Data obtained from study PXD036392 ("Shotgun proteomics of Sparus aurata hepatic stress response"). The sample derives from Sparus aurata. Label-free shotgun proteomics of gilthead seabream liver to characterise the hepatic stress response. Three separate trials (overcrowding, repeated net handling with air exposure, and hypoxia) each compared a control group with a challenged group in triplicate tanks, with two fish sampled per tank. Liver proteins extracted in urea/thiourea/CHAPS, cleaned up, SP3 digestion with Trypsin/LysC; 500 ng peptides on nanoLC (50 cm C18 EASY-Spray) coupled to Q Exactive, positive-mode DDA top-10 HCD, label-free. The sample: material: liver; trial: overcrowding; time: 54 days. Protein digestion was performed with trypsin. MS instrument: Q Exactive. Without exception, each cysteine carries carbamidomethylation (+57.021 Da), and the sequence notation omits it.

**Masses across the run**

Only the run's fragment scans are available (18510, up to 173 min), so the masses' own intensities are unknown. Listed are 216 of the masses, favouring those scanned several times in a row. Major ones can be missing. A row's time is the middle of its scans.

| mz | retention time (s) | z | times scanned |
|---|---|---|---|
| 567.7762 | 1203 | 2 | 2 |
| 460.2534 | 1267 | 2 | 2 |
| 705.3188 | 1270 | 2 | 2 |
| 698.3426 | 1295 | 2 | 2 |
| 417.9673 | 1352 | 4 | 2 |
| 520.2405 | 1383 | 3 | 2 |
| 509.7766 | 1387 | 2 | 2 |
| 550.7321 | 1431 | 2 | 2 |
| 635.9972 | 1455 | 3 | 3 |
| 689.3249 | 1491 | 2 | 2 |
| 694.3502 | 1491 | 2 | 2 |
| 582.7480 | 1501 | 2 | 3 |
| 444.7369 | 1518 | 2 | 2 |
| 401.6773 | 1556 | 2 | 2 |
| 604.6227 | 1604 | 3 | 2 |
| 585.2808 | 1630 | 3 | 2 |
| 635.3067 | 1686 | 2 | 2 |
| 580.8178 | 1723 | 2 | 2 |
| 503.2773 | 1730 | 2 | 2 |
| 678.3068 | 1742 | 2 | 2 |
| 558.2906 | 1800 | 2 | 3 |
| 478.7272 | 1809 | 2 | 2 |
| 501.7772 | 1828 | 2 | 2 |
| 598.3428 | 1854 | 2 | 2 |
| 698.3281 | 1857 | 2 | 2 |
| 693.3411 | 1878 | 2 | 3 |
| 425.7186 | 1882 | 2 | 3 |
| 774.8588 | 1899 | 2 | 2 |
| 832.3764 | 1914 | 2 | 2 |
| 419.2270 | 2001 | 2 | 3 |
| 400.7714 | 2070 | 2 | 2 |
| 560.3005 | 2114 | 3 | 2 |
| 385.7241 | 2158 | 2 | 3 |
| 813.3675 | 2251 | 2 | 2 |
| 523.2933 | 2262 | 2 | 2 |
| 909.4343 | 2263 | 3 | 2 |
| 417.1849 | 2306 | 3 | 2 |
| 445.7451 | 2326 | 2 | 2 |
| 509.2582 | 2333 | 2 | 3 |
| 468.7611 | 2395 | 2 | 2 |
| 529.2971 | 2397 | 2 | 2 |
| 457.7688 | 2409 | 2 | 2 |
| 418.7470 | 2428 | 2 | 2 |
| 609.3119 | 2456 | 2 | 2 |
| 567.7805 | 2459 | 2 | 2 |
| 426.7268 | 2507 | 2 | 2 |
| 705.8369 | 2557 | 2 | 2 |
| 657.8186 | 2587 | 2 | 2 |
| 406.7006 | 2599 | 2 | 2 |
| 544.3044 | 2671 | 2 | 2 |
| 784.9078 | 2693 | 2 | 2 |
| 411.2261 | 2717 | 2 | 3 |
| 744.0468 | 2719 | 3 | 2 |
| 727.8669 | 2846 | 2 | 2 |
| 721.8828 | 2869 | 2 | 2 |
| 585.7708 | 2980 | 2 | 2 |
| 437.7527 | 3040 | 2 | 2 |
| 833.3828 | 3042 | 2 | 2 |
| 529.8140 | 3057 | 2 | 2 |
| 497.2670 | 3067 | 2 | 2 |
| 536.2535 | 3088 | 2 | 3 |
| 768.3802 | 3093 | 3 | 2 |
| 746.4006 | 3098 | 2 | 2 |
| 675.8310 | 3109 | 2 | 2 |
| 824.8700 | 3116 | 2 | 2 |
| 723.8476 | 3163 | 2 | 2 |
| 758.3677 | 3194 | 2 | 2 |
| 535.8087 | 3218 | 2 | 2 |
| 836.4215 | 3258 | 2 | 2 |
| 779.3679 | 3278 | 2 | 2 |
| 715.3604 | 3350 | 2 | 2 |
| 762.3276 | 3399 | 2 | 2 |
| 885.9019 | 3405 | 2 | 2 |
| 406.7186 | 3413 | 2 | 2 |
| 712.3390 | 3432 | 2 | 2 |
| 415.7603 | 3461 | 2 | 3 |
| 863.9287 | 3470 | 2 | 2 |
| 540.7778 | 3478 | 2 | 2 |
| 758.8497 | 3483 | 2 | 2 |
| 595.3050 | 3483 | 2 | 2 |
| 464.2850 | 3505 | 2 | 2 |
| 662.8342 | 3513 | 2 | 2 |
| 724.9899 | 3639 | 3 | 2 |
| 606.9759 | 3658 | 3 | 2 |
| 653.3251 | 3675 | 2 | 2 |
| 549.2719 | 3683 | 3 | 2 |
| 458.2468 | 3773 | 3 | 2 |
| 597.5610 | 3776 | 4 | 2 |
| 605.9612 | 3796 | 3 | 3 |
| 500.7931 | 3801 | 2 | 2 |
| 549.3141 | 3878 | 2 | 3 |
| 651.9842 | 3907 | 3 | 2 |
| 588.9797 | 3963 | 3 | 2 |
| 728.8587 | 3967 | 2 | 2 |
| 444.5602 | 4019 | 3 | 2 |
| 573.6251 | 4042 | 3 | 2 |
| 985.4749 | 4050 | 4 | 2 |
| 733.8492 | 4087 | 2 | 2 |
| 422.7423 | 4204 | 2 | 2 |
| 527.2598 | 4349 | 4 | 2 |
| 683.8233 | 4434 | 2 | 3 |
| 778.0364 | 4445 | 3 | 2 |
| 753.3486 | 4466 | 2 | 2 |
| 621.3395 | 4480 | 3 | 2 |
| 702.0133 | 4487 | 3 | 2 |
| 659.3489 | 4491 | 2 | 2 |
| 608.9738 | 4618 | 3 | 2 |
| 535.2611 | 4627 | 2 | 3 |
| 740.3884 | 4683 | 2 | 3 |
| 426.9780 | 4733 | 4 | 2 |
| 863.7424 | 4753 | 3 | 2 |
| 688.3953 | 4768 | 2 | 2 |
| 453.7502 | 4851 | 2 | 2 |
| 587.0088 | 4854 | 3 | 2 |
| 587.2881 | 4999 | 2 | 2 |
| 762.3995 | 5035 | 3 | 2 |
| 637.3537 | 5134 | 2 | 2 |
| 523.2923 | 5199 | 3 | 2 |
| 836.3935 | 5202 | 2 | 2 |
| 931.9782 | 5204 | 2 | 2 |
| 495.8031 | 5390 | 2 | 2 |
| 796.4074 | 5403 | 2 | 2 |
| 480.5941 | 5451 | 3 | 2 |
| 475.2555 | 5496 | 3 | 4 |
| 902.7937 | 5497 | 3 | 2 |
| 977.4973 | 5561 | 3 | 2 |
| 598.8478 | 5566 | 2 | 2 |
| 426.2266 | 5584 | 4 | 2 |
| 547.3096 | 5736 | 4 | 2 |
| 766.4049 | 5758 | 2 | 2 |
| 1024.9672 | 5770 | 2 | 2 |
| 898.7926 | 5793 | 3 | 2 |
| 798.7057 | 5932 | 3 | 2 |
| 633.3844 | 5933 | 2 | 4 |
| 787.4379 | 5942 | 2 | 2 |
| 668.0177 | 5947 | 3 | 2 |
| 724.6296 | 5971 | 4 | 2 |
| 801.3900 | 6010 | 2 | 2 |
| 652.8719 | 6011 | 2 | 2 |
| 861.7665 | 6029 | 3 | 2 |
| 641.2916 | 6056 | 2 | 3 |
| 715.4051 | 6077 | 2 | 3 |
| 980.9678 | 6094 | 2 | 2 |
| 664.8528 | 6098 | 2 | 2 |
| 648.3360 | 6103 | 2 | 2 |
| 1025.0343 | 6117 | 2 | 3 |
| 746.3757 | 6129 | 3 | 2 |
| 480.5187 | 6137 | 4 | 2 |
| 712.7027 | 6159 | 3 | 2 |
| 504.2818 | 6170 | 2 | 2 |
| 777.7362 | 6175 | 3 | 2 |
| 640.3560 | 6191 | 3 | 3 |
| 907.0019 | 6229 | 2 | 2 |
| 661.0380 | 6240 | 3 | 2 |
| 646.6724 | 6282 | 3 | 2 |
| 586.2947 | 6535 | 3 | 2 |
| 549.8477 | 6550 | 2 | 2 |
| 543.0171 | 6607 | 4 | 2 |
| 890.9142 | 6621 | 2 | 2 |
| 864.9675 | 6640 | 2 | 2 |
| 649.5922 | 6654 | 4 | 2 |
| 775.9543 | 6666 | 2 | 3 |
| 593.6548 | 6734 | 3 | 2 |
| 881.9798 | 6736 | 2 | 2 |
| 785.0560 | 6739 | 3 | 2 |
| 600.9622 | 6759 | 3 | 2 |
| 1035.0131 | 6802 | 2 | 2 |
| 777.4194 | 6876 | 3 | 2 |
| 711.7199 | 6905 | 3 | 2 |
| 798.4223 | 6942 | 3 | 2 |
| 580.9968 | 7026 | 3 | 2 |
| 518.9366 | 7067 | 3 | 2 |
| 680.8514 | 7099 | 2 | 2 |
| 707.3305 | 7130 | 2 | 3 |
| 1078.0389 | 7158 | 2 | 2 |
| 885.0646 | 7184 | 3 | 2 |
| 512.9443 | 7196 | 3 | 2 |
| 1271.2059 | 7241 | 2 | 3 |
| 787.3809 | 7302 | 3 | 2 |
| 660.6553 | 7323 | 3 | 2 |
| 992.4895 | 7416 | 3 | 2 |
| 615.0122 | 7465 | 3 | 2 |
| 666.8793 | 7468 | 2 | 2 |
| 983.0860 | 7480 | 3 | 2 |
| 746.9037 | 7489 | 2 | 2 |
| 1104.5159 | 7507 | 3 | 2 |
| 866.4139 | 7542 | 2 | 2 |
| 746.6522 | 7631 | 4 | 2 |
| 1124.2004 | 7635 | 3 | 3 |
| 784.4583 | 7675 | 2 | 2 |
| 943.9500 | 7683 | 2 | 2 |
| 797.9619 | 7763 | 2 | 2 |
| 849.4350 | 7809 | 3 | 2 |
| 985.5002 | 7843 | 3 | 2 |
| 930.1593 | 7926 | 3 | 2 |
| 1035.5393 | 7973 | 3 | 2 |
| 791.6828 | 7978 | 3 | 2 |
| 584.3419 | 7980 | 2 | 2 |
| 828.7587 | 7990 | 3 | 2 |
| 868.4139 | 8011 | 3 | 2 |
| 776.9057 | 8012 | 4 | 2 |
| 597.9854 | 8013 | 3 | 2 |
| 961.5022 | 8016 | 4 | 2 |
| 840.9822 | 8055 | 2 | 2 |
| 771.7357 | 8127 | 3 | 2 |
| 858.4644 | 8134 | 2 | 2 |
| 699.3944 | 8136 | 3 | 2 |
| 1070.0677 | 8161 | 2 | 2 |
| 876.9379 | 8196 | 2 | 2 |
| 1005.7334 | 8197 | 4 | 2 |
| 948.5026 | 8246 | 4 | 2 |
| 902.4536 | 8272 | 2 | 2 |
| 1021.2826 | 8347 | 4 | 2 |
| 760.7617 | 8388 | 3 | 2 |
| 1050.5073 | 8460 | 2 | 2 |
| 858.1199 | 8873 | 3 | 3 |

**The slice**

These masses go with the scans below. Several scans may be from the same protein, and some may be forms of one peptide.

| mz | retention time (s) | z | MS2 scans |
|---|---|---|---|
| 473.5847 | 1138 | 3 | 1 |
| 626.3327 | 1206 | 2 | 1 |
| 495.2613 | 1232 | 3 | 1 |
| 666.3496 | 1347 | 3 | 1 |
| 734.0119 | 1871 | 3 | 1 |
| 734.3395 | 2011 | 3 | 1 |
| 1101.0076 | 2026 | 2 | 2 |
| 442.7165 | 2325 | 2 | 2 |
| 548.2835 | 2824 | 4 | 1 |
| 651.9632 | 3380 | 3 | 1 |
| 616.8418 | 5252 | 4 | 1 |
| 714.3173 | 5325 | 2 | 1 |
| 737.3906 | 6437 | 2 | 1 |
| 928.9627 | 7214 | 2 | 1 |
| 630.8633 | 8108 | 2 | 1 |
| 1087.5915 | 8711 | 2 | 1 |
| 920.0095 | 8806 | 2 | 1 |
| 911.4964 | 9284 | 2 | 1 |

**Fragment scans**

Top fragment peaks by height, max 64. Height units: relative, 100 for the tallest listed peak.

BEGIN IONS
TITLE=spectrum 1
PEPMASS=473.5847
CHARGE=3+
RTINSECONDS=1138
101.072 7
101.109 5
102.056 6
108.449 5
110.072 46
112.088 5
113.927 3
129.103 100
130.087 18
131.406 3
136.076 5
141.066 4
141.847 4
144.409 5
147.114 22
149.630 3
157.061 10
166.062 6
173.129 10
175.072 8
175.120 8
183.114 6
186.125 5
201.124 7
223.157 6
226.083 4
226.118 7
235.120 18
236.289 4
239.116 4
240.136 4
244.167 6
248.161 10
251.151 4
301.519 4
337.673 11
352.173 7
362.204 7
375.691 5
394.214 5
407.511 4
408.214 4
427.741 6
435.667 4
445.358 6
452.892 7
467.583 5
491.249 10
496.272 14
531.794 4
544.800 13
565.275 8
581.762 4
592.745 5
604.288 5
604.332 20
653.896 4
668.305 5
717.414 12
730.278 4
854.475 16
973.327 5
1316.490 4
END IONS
Match: SDKPHHILENTK (very strong)
Source protein: alcohol dehydrogenase (NADP(+)) (zgc:56622, A0A671UPM2)
Labelled peaks: 101.109 = imm(K) | 102.056 = imm(E) | 110.072 = imm(H) | 129.103 = y1-H2O | 130.087 = y1-NH3 | 147.114 = y1 | 175.072 = a2 | 248.161 = y2 | 362.204 = y3 | 408.214 = b7²⁺ | 427.741 = y7²⁺ | 467.583 = p-H2O³⁺ | 491.249 = y4 | 496.272 = y8²⁺ | 544.800 = y9²⁺ | 565.275 = b5 | 604.332 = y5 | 717.414 = y6 | 854.475 = y7

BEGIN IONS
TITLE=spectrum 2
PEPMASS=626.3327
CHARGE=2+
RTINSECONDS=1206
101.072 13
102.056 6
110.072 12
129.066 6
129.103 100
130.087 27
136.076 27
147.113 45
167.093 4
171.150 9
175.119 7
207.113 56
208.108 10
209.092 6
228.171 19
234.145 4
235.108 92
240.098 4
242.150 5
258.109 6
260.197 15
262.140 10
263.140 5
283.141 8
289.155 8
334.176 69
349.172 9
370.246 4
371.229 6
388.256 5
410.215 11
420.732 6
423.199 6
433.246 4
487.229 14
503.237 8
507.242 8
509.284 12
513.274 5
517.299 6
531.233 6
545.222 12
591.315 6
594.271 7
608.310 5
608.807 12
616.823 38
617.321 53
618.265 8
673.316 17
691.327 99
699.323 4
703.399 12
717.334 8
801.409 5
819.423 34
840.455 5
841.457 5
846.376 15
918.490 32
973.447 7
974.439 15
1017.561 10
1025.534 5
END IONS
Match: AYVVKPSSASDK (very strong)
Source protein: Carboxymethylenebutenolidase homolog (CMBL, A0A671XEN8)
Labelled peaks: 129.103 = y1-H2O | 130.087 = y1-NH3 | 136.076 = imm(Y) | 147.113 = y1 | 207.113 = a2 | 228.171 = internal VK | 235.108 = b2 | 262.140 = y2 | 263.140 = internal YV | 334.176 = b3 | 349.172 = y3 | 410.215 = y8²⁺ | 433.246 = b4 | 507.242 = y5 | 509.284 = y10²⁺ | 545.222 = internal PSSASD | 594.271 = y6 | 673.316 = y7-H2O | 691.327 = y7 | 801.409 = y8-H2O | 819.423 = y8 | 918.490 = y9 | 1017.561 = y10

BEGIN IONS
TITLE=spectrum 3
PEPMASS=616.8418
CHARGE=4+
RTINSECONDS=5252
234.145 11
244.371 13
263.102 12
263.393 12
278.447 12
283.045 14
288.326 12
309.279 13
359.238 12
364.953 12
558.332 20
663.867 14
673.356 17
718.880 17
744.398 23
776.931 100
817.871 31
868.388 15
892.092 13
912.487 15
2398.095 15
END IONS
Match: VQLRPTLRPAASFDPAADAQALR (weak)
Source protein: Annexin (ANXA6, A0A671U8B3), if the peptide is right
Labelled peaks: 263.102 = internal FD | 359.238 = y3 | 558.332 = y5 | 673.356 = y6 | 744.398 = y7 | 776.931 = b14²⁺ | 912.487 = y9

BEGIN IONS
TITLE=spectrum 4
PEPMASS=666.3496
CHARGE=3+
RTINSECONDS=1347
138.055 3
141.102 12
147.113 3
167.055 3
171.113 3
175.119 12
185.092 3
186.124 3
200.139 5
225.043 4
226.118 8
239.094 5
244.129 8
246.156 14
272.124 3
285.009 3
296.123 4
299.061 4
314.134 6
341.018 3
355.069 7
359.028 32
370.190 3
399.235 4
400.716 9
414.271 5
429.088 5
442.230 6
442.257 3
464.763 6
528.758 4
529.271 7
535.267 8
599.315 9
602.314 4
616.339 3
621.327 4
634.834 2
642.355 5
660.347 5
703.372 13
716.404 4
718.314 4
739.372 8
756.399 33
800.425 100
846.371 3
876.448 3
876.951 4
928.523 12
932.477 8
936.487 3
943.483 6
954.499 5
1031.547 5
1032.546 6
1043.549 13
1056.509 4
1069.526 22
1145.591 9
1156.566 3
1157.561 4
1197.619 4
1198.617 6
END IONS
Match: KREDINPTDKPSIQEAR (very strong)
Source protein: Carboxymethylenebutenolidase homolog (CMBL, A0A671XEN8)
Labelled peaks: 175.119 = y1 | 185.092 = internal PS | 244.129 = internal DK | 246.156 = y2 | 296.123 = internal PTD-H2O | 314.134 = internal PTD | 370.190 = b6-NH3²⁺ | 400.716 = y7²⁺ | 442.230 = internal PTDK | 464.763 = y8²⁺ | 529.271 = b4 | 535.267 = b9²⁺ | 599.315 = b10²⁺ | 616.339 = y5 | 621.327 = y11²⁺ | 642.355 = b5 | 660.347 = p-H2O³⁺ | 703.372 = y6 | 739.372 = b6-NH3 | 756.399 = b6 | 800.425 = y7 | 876.448 = b15²⁺ | 876.951 = b15²⁺ isotope | 928.523 = y8 | 936.487 = b8-H2O | 954.499 = b8 | 1043.549 = y9 | 1069.526 = b9 | 1197.619 = b10

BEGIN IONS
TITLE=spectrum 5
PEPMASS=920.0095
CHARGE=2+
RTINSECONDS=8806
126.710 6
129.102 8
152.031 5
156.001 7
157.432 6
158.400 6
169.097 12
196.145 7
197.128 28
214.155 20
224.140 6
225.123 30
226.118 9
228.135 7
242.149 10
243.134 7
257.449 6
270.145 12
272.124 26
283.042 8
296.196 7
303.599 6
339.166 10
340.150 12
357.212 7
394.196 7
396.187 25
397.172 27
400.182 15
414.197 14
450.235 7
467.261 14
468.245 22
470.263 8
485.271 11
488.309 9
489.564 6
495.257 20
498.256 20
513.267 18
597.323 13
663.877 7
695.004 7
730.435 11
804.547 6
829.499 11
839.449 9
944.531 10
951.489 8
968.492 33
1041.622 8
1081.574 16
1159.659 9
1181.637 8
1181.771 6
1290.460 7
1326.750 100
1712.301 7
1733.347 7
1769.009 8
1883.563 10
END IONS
Match: QLDGVPATLDVLEEIVK (strong)
Source protein: (S)-2-hydroxy-acid oxidase (hao1, A0A671VAE1)
Labelled peaks: 129.102 = y1-H2O | 169.097 = internal PA | 197.128 = internal VP | 214.155 = a2 | 224.140 = b2-H2O | 225.123 = b2-NH3 | 242.149 = b2 | 243.134 = internal LE | 270.145 = internal PAT | 272.124 = internal DGV | 339.166 = b3-H2O | 340.150 = b3-NH3 | 396.187 = b4-H2O | 397.172 = b4-NH3 | 414.197 = b4 | 485.271 = a5 | 488.309 = y4 | 495.257 = b5-H2O | 498.256 = internal PATLD | 513.267 = b5 | 597.323 = internal PATLDV | 663.877 = y12²⁺ | 730.435 = y6 | 829.499 = y7 | 944.531 = y8 | 1326.750 = y12

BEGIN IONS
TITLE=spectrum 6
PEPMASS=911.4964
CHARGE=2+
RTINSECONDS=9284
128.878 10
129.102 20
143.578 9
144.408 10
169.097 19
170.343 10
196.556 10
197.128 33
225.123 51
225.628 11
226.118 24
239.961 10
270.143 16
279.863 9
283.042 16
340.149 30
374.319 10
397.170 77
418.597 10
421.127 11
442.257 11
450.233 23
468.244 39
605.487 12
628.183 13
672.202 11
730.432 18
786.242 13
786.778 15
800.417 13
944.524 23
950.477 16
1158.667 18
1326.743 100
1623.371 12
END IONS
Compared with scan 5, the neutral mass is about 17.03 Da lighter. Shared peaks include scan 5's y6, y8 and y12. Moved by the same mass: that scan's b2 to 225.123, b4 to 397.170.
Match: [Gln->pyro-Glu]-QLDGVPATLDVLEEIVK (strong)
Source protein: (S)-2-hydroxy-acid oxidase (hao1, A0A671VAE1)
Labelled peaks: 129.102 = y1-H2O | 169.097 = internal PA | 197.128 = a2 | 225.123 = b2 | 270.143 = internal PAT | 340.149 = b3 | 397.170 = b4 | 730.432 = y6 | 944.524 = y8 | 1158.667 = y10 | 1326.743 = y12

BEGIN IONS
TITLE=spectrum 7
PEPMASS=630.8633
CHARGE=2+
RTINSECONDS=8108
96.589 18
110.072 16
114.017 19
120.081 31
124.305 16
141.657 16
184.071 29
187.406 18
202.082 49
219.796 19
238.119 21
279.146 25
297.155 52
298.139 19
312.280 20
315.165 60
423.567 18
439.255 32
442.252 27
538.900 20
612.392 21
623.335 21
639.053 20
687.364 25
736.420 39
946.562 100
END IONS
Match: SLNCRLKTLR (weak)
Source protein: NACHT domain-containing protein (A0A671WWZ6), if the peptide is right
Labelled peaks: 297.155 = b3-H2O | 298.139 = b3-NH3 | 315.165 = b3 | 946.562 = y7

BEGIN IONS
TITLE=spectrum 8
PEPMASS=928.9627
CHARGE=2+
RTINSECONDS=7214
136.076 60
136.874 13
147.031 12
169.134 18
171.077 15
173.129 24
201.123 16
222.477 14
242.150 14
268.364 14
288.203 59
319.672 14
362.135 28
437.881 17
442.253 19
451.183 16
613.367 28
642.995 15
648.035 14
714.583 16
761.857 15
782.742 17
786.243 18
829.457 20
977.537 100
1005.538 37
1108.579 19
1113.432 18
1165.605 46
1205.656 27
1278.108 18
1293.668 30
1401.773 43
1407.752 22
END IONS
Match: ESYALQGMPFTTGVISR (strong)
Source protein: Fatty acid amide hydrolase 2b (faah2b, A0A671UG04)
Labelled peaks: 136.076 = imm(Y) | 362.135 = b3-H2O | 451.183 = b4 | 977.537 = y9 | 1108.579 = y10 | 1165.605 = y11 | 1293.668 = y12

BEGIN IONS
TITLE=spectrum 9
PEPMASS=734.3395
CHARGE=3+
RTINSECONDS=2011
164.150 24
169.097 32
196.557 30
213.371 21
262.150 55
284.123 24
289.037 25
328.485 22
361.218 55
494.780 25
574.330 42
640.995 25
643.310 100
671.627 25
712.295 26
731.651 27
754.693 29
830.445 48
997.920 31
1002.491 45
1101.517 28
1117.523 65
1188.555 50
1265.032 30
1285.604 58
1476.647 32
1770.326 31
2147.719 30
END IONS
Match: TNETGAAAAEPAN[Deamidated]GDQQNVVSR (strong)
Source protein: Perilipin (plin3, A0A671XBN6)
Labelled peaks: 169.097 = internal PA | 262.150 = y2 | 284.123 = internal PAN[Deamidated] | 361.218 = y3 | 574.330 = y5 | 643.310 = y12²⁺ | 830.445 = y7 | 1002.491 = y9 | 1117.523 = y10 | 1188.555 = y11 | 1285.604 = y12

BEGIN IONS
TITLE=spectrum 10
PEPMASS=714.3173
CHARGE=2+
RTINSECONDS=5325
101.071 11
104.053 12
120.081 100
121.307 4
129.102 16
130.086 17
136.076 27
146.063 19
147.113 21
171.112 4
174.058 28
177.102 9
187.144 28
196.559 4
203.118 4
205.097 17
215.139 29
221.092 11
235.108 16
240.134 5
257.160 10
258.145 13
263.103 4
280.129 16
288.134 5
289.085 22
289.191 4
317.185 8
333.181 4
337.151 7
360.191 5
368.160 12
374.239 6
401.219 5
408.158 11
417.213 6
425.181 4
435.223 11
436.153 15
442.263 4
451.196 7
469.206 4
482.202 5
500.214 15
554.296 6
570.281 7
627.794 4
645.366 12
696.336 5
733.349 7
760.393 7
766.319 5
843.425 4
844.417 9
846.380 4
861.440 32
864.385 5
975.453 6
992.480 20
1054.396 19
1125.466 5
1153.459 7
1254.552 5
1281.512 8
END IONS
Match: [Acetyl]-MDFMTDRDVQK (very strong)
Source protein: Phytanoyl-CoA dioxygenase domain-containing protein 1 (PHYHD1, A0A671W6A2)
Labelled peaks: 101.071 = imm(Q) | 104.053 = imm(M) | 120.081 = imm(F) | 129.102 = y1-H2O | 130.086 = y1-NH3 | 146.063 = a1 | 147.113 = y1 | 174.058 = b1 | 235.108 = internal DF-CO | 257.160 = y2-H2O | 258.145 = y2-NH3 | 263.103 = internal DF | 289.085 = b2 | 374.239 = y3 | 408.158 = a3 | 436.153 = b3 | 570.281 = y9²⁺ | 627.794 = y10²⁺ | 645.366 = y5 | 760.393 = y6 | 843.425 = y7-H2O | 844.417 = y7-NH3 | 861.440 = y7 | 975.453 = y8-NH3 | 992.480 = y8 | 1054.396 = b8 | 1125.466 = a9 | 1153.459 = b9 | 1281.512 = b10

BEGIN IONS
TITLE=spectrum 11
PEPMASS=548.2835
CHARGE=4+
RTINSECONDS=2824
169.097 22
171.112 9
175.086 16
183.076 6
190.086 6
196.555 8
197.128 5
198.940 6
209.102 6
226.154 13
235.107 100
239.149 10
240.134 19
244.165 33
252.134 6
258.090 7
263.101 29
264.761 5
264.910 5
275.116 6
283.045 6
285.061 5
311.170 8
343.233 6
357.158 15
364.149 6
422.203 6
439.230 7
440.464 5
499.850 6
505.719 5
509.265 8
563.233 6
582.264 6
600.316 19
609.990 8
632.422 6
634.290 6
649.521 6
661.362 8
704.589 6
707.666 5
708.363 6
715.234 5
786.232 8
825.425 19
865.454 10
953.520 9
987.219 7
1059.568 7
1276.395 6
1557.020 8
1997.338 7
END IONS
Match: DFTPAAAQVAHQKPQPCVPK (strong)
Source protein: Death-associated protein (DAP, A0A671VVP4)
Labelled peaks: 169.097 = internal PA | 171.112 = internal VA | 197.128 = internal VP | 209.102 = internal AH | 226.154 = y2-H2O | 235.107 = a2 | 240.134 = internal PAA | 244.165 = y2 | 252.134 = y4²⁺ | 258.090 = internal PC | 263.101 = b2 | 311.170 = internal PAAA | 343.233 = y3 | 357.158 = internal PCV | 364.149 = b3 | 439.230 = internal PAAAQ | 582.264 = internal PQPCV | 600.316 = y5 | 825.425 = y7 | 865.454 = y16²⁺ | 953.520 = y8

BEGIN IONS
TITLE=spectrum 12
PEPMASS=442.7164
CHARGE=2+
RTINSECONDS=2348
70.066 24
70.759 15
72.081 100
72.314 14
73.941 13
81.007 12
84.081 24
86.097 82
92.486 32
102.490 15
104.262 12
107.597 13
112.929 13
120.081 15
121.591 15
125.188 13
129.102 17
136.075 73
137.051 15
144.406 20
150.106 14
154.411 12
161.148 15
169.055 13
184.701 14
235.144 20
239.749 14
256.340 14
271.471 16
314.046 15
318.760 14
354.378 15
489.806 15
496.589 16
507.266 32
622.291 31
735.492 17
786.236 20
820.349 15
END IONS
Match: VYDFNAR (strong)
Source protein: L-2-hydroxyglutarate dehydrogenase, mitochondrial (L2HGDH, A0A671X3U8)
Labelled peaks: 72.081 = imm(V) | 120.081 = imm(F) | 136.075 = imm(Y) | 235.144 = a2 | 507.266 = y4 | 622.291 = y5

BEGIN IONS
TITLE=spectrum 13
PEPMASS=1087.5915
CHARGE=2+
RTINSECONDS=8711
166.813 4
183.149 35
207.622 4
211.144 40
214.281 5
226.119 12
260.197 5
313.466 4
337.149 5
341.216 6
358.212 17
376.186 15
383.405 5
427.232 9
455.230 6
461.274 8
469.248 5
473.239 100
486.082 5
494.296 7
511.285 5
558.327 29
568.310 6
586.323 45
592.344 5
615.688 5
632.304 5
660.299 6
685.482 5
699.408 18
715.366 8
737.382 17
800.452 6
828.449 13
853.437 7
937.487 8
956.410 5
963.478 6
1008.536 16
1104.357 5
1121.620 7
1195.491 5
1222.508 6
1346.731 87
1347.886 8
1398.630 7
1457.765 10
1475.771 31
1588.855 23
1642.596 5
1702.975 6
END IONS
Match: PLFDIIEPQLATVNEYALK (very strong)
Source protein: Perilipin (plin3, A0A671XBN6)
Labelled peaks: 183.149 = a2 | 211.144 = b2 | 226.119 = internal PQ | 260.197 = y2 | 358.212 = b3 | 376.186 = internal LFD | 455.230 = b4-H2O | 473.239 = b4 | 494.296 = y4 | 511.285 = internal PQLAT | 558.327 = a5 | 568.310 = b5-H2O | 586.323 = b5 | 699.408 = b6 | 737.382 = y6 | 800.452 = a7 | 828.449 = b7 | 1008.536 = y9 | 1121.620 = y10 | 1346.731 = y12 | 1457.765 = y13-H2O | 1475.771 = y13 | 1588.855 = y14

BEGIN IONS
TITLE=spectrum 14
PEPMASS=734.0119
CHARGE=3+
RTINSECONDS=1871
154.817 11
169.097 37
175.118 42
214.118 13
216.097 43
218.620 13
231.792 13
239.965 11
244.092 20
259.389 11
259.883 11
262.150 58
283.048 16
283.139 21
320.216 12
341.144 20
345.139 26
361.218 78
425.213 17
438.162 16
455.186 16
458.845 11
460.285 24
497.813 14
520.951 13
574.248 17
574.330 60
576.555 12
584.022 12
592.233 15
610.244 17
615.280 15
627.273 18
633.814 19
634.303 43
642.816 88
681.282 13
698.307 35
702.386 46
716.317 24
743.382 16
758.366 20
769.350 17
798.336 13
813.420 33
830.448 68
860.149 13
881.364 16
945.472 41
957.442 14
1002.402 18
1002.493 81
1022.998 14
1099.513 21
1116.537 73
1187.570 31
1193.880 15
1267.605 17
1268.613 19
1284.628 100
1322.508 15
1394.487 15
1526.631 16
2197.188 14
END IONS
Compared with scan 9, the neutral mass is about 0.98 Da lighter. The peaks in common include that scan's y2, y3, y5, y7 and y9. Moved by the same mass, divided by the ion's charge: scan 9's y10 to 1116.537, y11 to 1187.570, y12 to 1284.628, y12²⁺ to 642.816.
Match: TNETGAAAAEPANGDQQNVVSR (very strong)
Source protein: Perilipin (plin3, A0A671XBN6)
Labelled peaks: 169.097 = internal PA | 175.118 = y1 | 214.118 = internal NV | 216.097 = b2 | 244.092 = internal NE | 262.150 = y2 | 283.139 = internal PAN | 345.139 = b3 | 361.218 = y3 | 455.186 = internal PANGD | 460.285 = y4 | 574.248 = b6 | 574.330 = y5 | 627.273 = b7-H2O | 633.814 = y12-H2O²⁺ | 634.303 = y12-NH3²⁺ | 642.816 = y12²⁺ | 698.307 = b8-H2O | 702.386 = y6 | 716.317 = b8 | 769.350 = b9-H2O | 813.420 = y7-NH3 | 830.448 = y7 | 945.472 = y8 | 1002.493 = y9 | 1099.513 = y10-NH3 | 1116.537 = y10 | 1187.570 = y11 | 1267.605 = y12-NH3 | 1268.613 = y12-NH3 isotope | 1284.628 = y12

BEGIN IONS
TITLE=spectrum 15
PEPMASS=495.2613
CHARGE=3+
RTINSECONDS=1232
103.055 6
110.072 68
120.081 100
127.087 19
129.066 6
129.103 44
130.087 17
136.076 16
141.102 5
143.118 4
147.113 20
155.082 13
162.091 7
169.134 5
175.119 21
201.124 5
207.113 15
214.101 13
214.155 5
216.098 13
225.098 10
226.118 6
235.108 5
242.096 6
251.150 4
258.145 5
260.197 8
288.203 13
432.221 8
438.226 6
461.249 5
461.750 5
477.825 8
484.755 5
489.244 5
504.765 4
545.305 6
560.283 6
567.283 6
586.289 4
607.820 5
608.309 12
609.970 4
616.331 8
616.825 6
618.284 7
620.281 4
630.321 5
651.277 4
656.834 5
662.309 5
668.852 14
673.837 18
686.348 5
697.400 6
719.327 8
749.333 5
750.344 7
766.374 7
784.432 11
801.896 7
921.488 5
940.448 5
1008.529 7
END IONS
Match: FSQISHSTQAHLK (very strong)
Source protein: Transmembrane BAX inhibitor motif-containing protein 6 (TMBIM6, A0A671U560)
Labelled peaks: 110.072 = imm(H) | 120.081 = imm(F) | 129.103 = y1-H2O | 130.087 = y1-NH3 | 147.113 = y1 | 201.124 = internal IS | 207.113 = a2 | 216.098 = internal SQ | 225.098 = internal SH | 235.108 = b2 | 251.150 = internal HL | 260.197 = y2 | 461.249 = y8²⁺ | 461.750 = y8²⁺ isotope | 504.765 = y9²⁺ | 616.331 = y11-H2O²⁺ | 616.825 = y11-NH3²⁺ | 668.852 = y12²⁺ | 697.400 = y6 | 784.432 = y7 | 921.488 = y8 | 1008.529 = y9

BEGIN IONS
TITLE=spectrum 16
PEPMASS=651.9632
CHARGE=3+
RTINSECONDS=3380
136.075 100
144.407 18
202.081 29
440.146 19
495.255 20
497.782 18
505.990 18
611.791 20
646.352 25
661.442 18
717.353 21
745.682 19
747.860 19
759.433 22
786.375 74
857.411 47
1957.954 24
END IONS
Match: SNEEIHAMNAAYQNAYK (strong)
Source protein: Annexin (ANXA6, A0A671U8B3)
Labelled peaks: 136.075 = imm(Y) | 202.081 = b2 | 495.255 = y4 | 747.860 = y13²⁺ | 786.375 = y6 | 857.411 = y7

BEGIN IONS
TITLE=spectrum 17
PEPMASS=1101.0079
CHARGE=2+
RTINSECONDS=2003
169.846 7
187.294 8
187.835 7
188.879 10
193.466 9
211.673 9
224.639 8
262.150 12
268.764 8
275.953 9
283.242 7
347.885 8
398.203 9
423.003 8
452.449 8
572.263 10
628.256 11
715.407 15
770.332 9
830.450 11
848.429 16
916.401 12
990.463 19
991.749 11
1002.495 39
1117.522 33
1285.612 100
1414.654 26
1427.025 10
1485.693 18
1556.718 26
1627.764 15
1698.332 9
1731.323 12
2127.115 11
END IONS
The same neutral mass as scan 9, in a different charge state and at about the same time. The peaks in common include scan 9's y2, y7, y9, y10 and y12.
Match: TNETGAAAAEPAN[Deamidated]GDQQNVVSR (strong)
Source protein: Perilipin (plin3, A0A671XBN6)
Labelled peaks: 262.150 = y2 | 628.256 = b7-NH3 | 770.332 = b9-NH3 | 830.450 = y7 | 916.401 = b10 | 1002.495 = y9 | 1117.522 = y10 | 1285.612 = y12 | 1414.654 = y13 | 1485.693 = y14 | 1556.718 = y15 | 1627.764 = y16

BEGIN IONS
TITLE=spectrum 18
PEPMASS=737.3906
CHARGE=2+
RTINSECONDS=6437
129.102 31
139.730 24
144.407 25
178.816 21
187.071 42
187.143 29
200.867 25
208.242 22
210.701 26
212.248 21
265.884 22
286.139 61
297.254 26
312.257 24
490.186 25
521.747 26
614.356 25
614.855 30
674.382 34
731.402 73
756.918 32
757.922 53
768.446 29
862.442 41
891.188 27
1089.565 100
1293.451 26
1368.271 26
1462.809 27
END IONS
Match: DAVVGAVMGGVELTR (strong)
Source protein: Perilipin (plin3, A0A671XBN6)
Labelled peaks: 187.071 = b2 | 286.139 = b3 | 674.382 = y6 | 731.402 = y7 | 862.442 = y8 | 1089.565 = y11

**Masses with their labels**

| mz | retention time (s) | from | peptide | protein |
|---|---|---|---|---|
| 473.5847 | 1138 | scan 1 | SDKPHHILENTK | alcohol dehydrogenase (NADP(+)) (A0A671UPM2) |
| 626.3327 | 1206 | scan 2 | AYVVKPSSASDK | CMBL |
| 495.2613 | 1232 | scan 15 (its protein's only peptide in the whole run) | FSQISHSTQAHLK | TMBIM6 (rests on one peptide) |
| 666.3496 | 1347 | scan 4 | KREDINPTDKPSIQEAR | CMBL |
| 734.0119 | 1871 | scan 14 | TNETGAAAAEPANGDQQNVVSR | plin3 |
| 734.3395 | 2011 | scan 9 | TNETGAAAAEPAN[Deamidated]GDQQNVVSR | plin3 |
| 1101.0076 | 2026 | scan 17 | TNETGAAAAEPAN[Deamidated]GDQQNVVSR | plin3 |
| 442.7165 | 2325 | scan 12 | VYDFNAR | L2HGDH |
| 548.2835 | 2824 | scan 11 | DFTPAAAQVAHQKPQPCVPK | DAP |
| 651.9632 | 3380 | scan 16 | SNEEIHAMNAAYQNAYK | ANXA6 |
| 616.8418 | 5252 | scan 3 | VQLRPTLRPAASFDPAADAQALR (uncertain) | ANXA6, if the peptide is right |
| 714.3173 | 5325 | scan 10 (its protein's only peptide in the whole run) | [Acetyl]-MDFMTDRDVQK | PHYHD1 (rests on one peptide) |
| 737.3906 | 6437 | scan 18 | DAVVGAVMGGVELTR | plin3 |
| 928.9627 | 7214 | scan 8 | ESYALQGMPFTTGVISR | faah2b |
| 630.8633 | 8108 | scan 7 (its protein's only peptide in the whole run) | SLNCRLKTLR (uncertain) | NACHT domain-containing protein (A0A671WWZ6), if the peptide is right (rests on one peptide) |
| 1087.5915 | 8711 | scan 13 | PLFDIIEPQLATVNEYALK | plin3 |
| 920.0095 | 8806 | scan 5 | QLDGVPATLDVLEEIVK | hao1 |
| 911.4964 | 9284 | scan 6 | [Gln->pyro-Glu]-QLDGVPATLDVLEEIVK | hao1 |

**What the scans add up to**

- Scans 2 and 4: 2 peptides of Carboxymethylenebutenolidase homolog (CMBL, A0A671XEN8). These scans cover residues 32-43 and 218-234 of its 245 residues.
- Scans 9, 13, 14, 17 and 18: 3 peptides of Perilipin (plin3, A0A671XBN6). These scans cover residues 7-28, 80-98 and 134-148 of its 426 residues.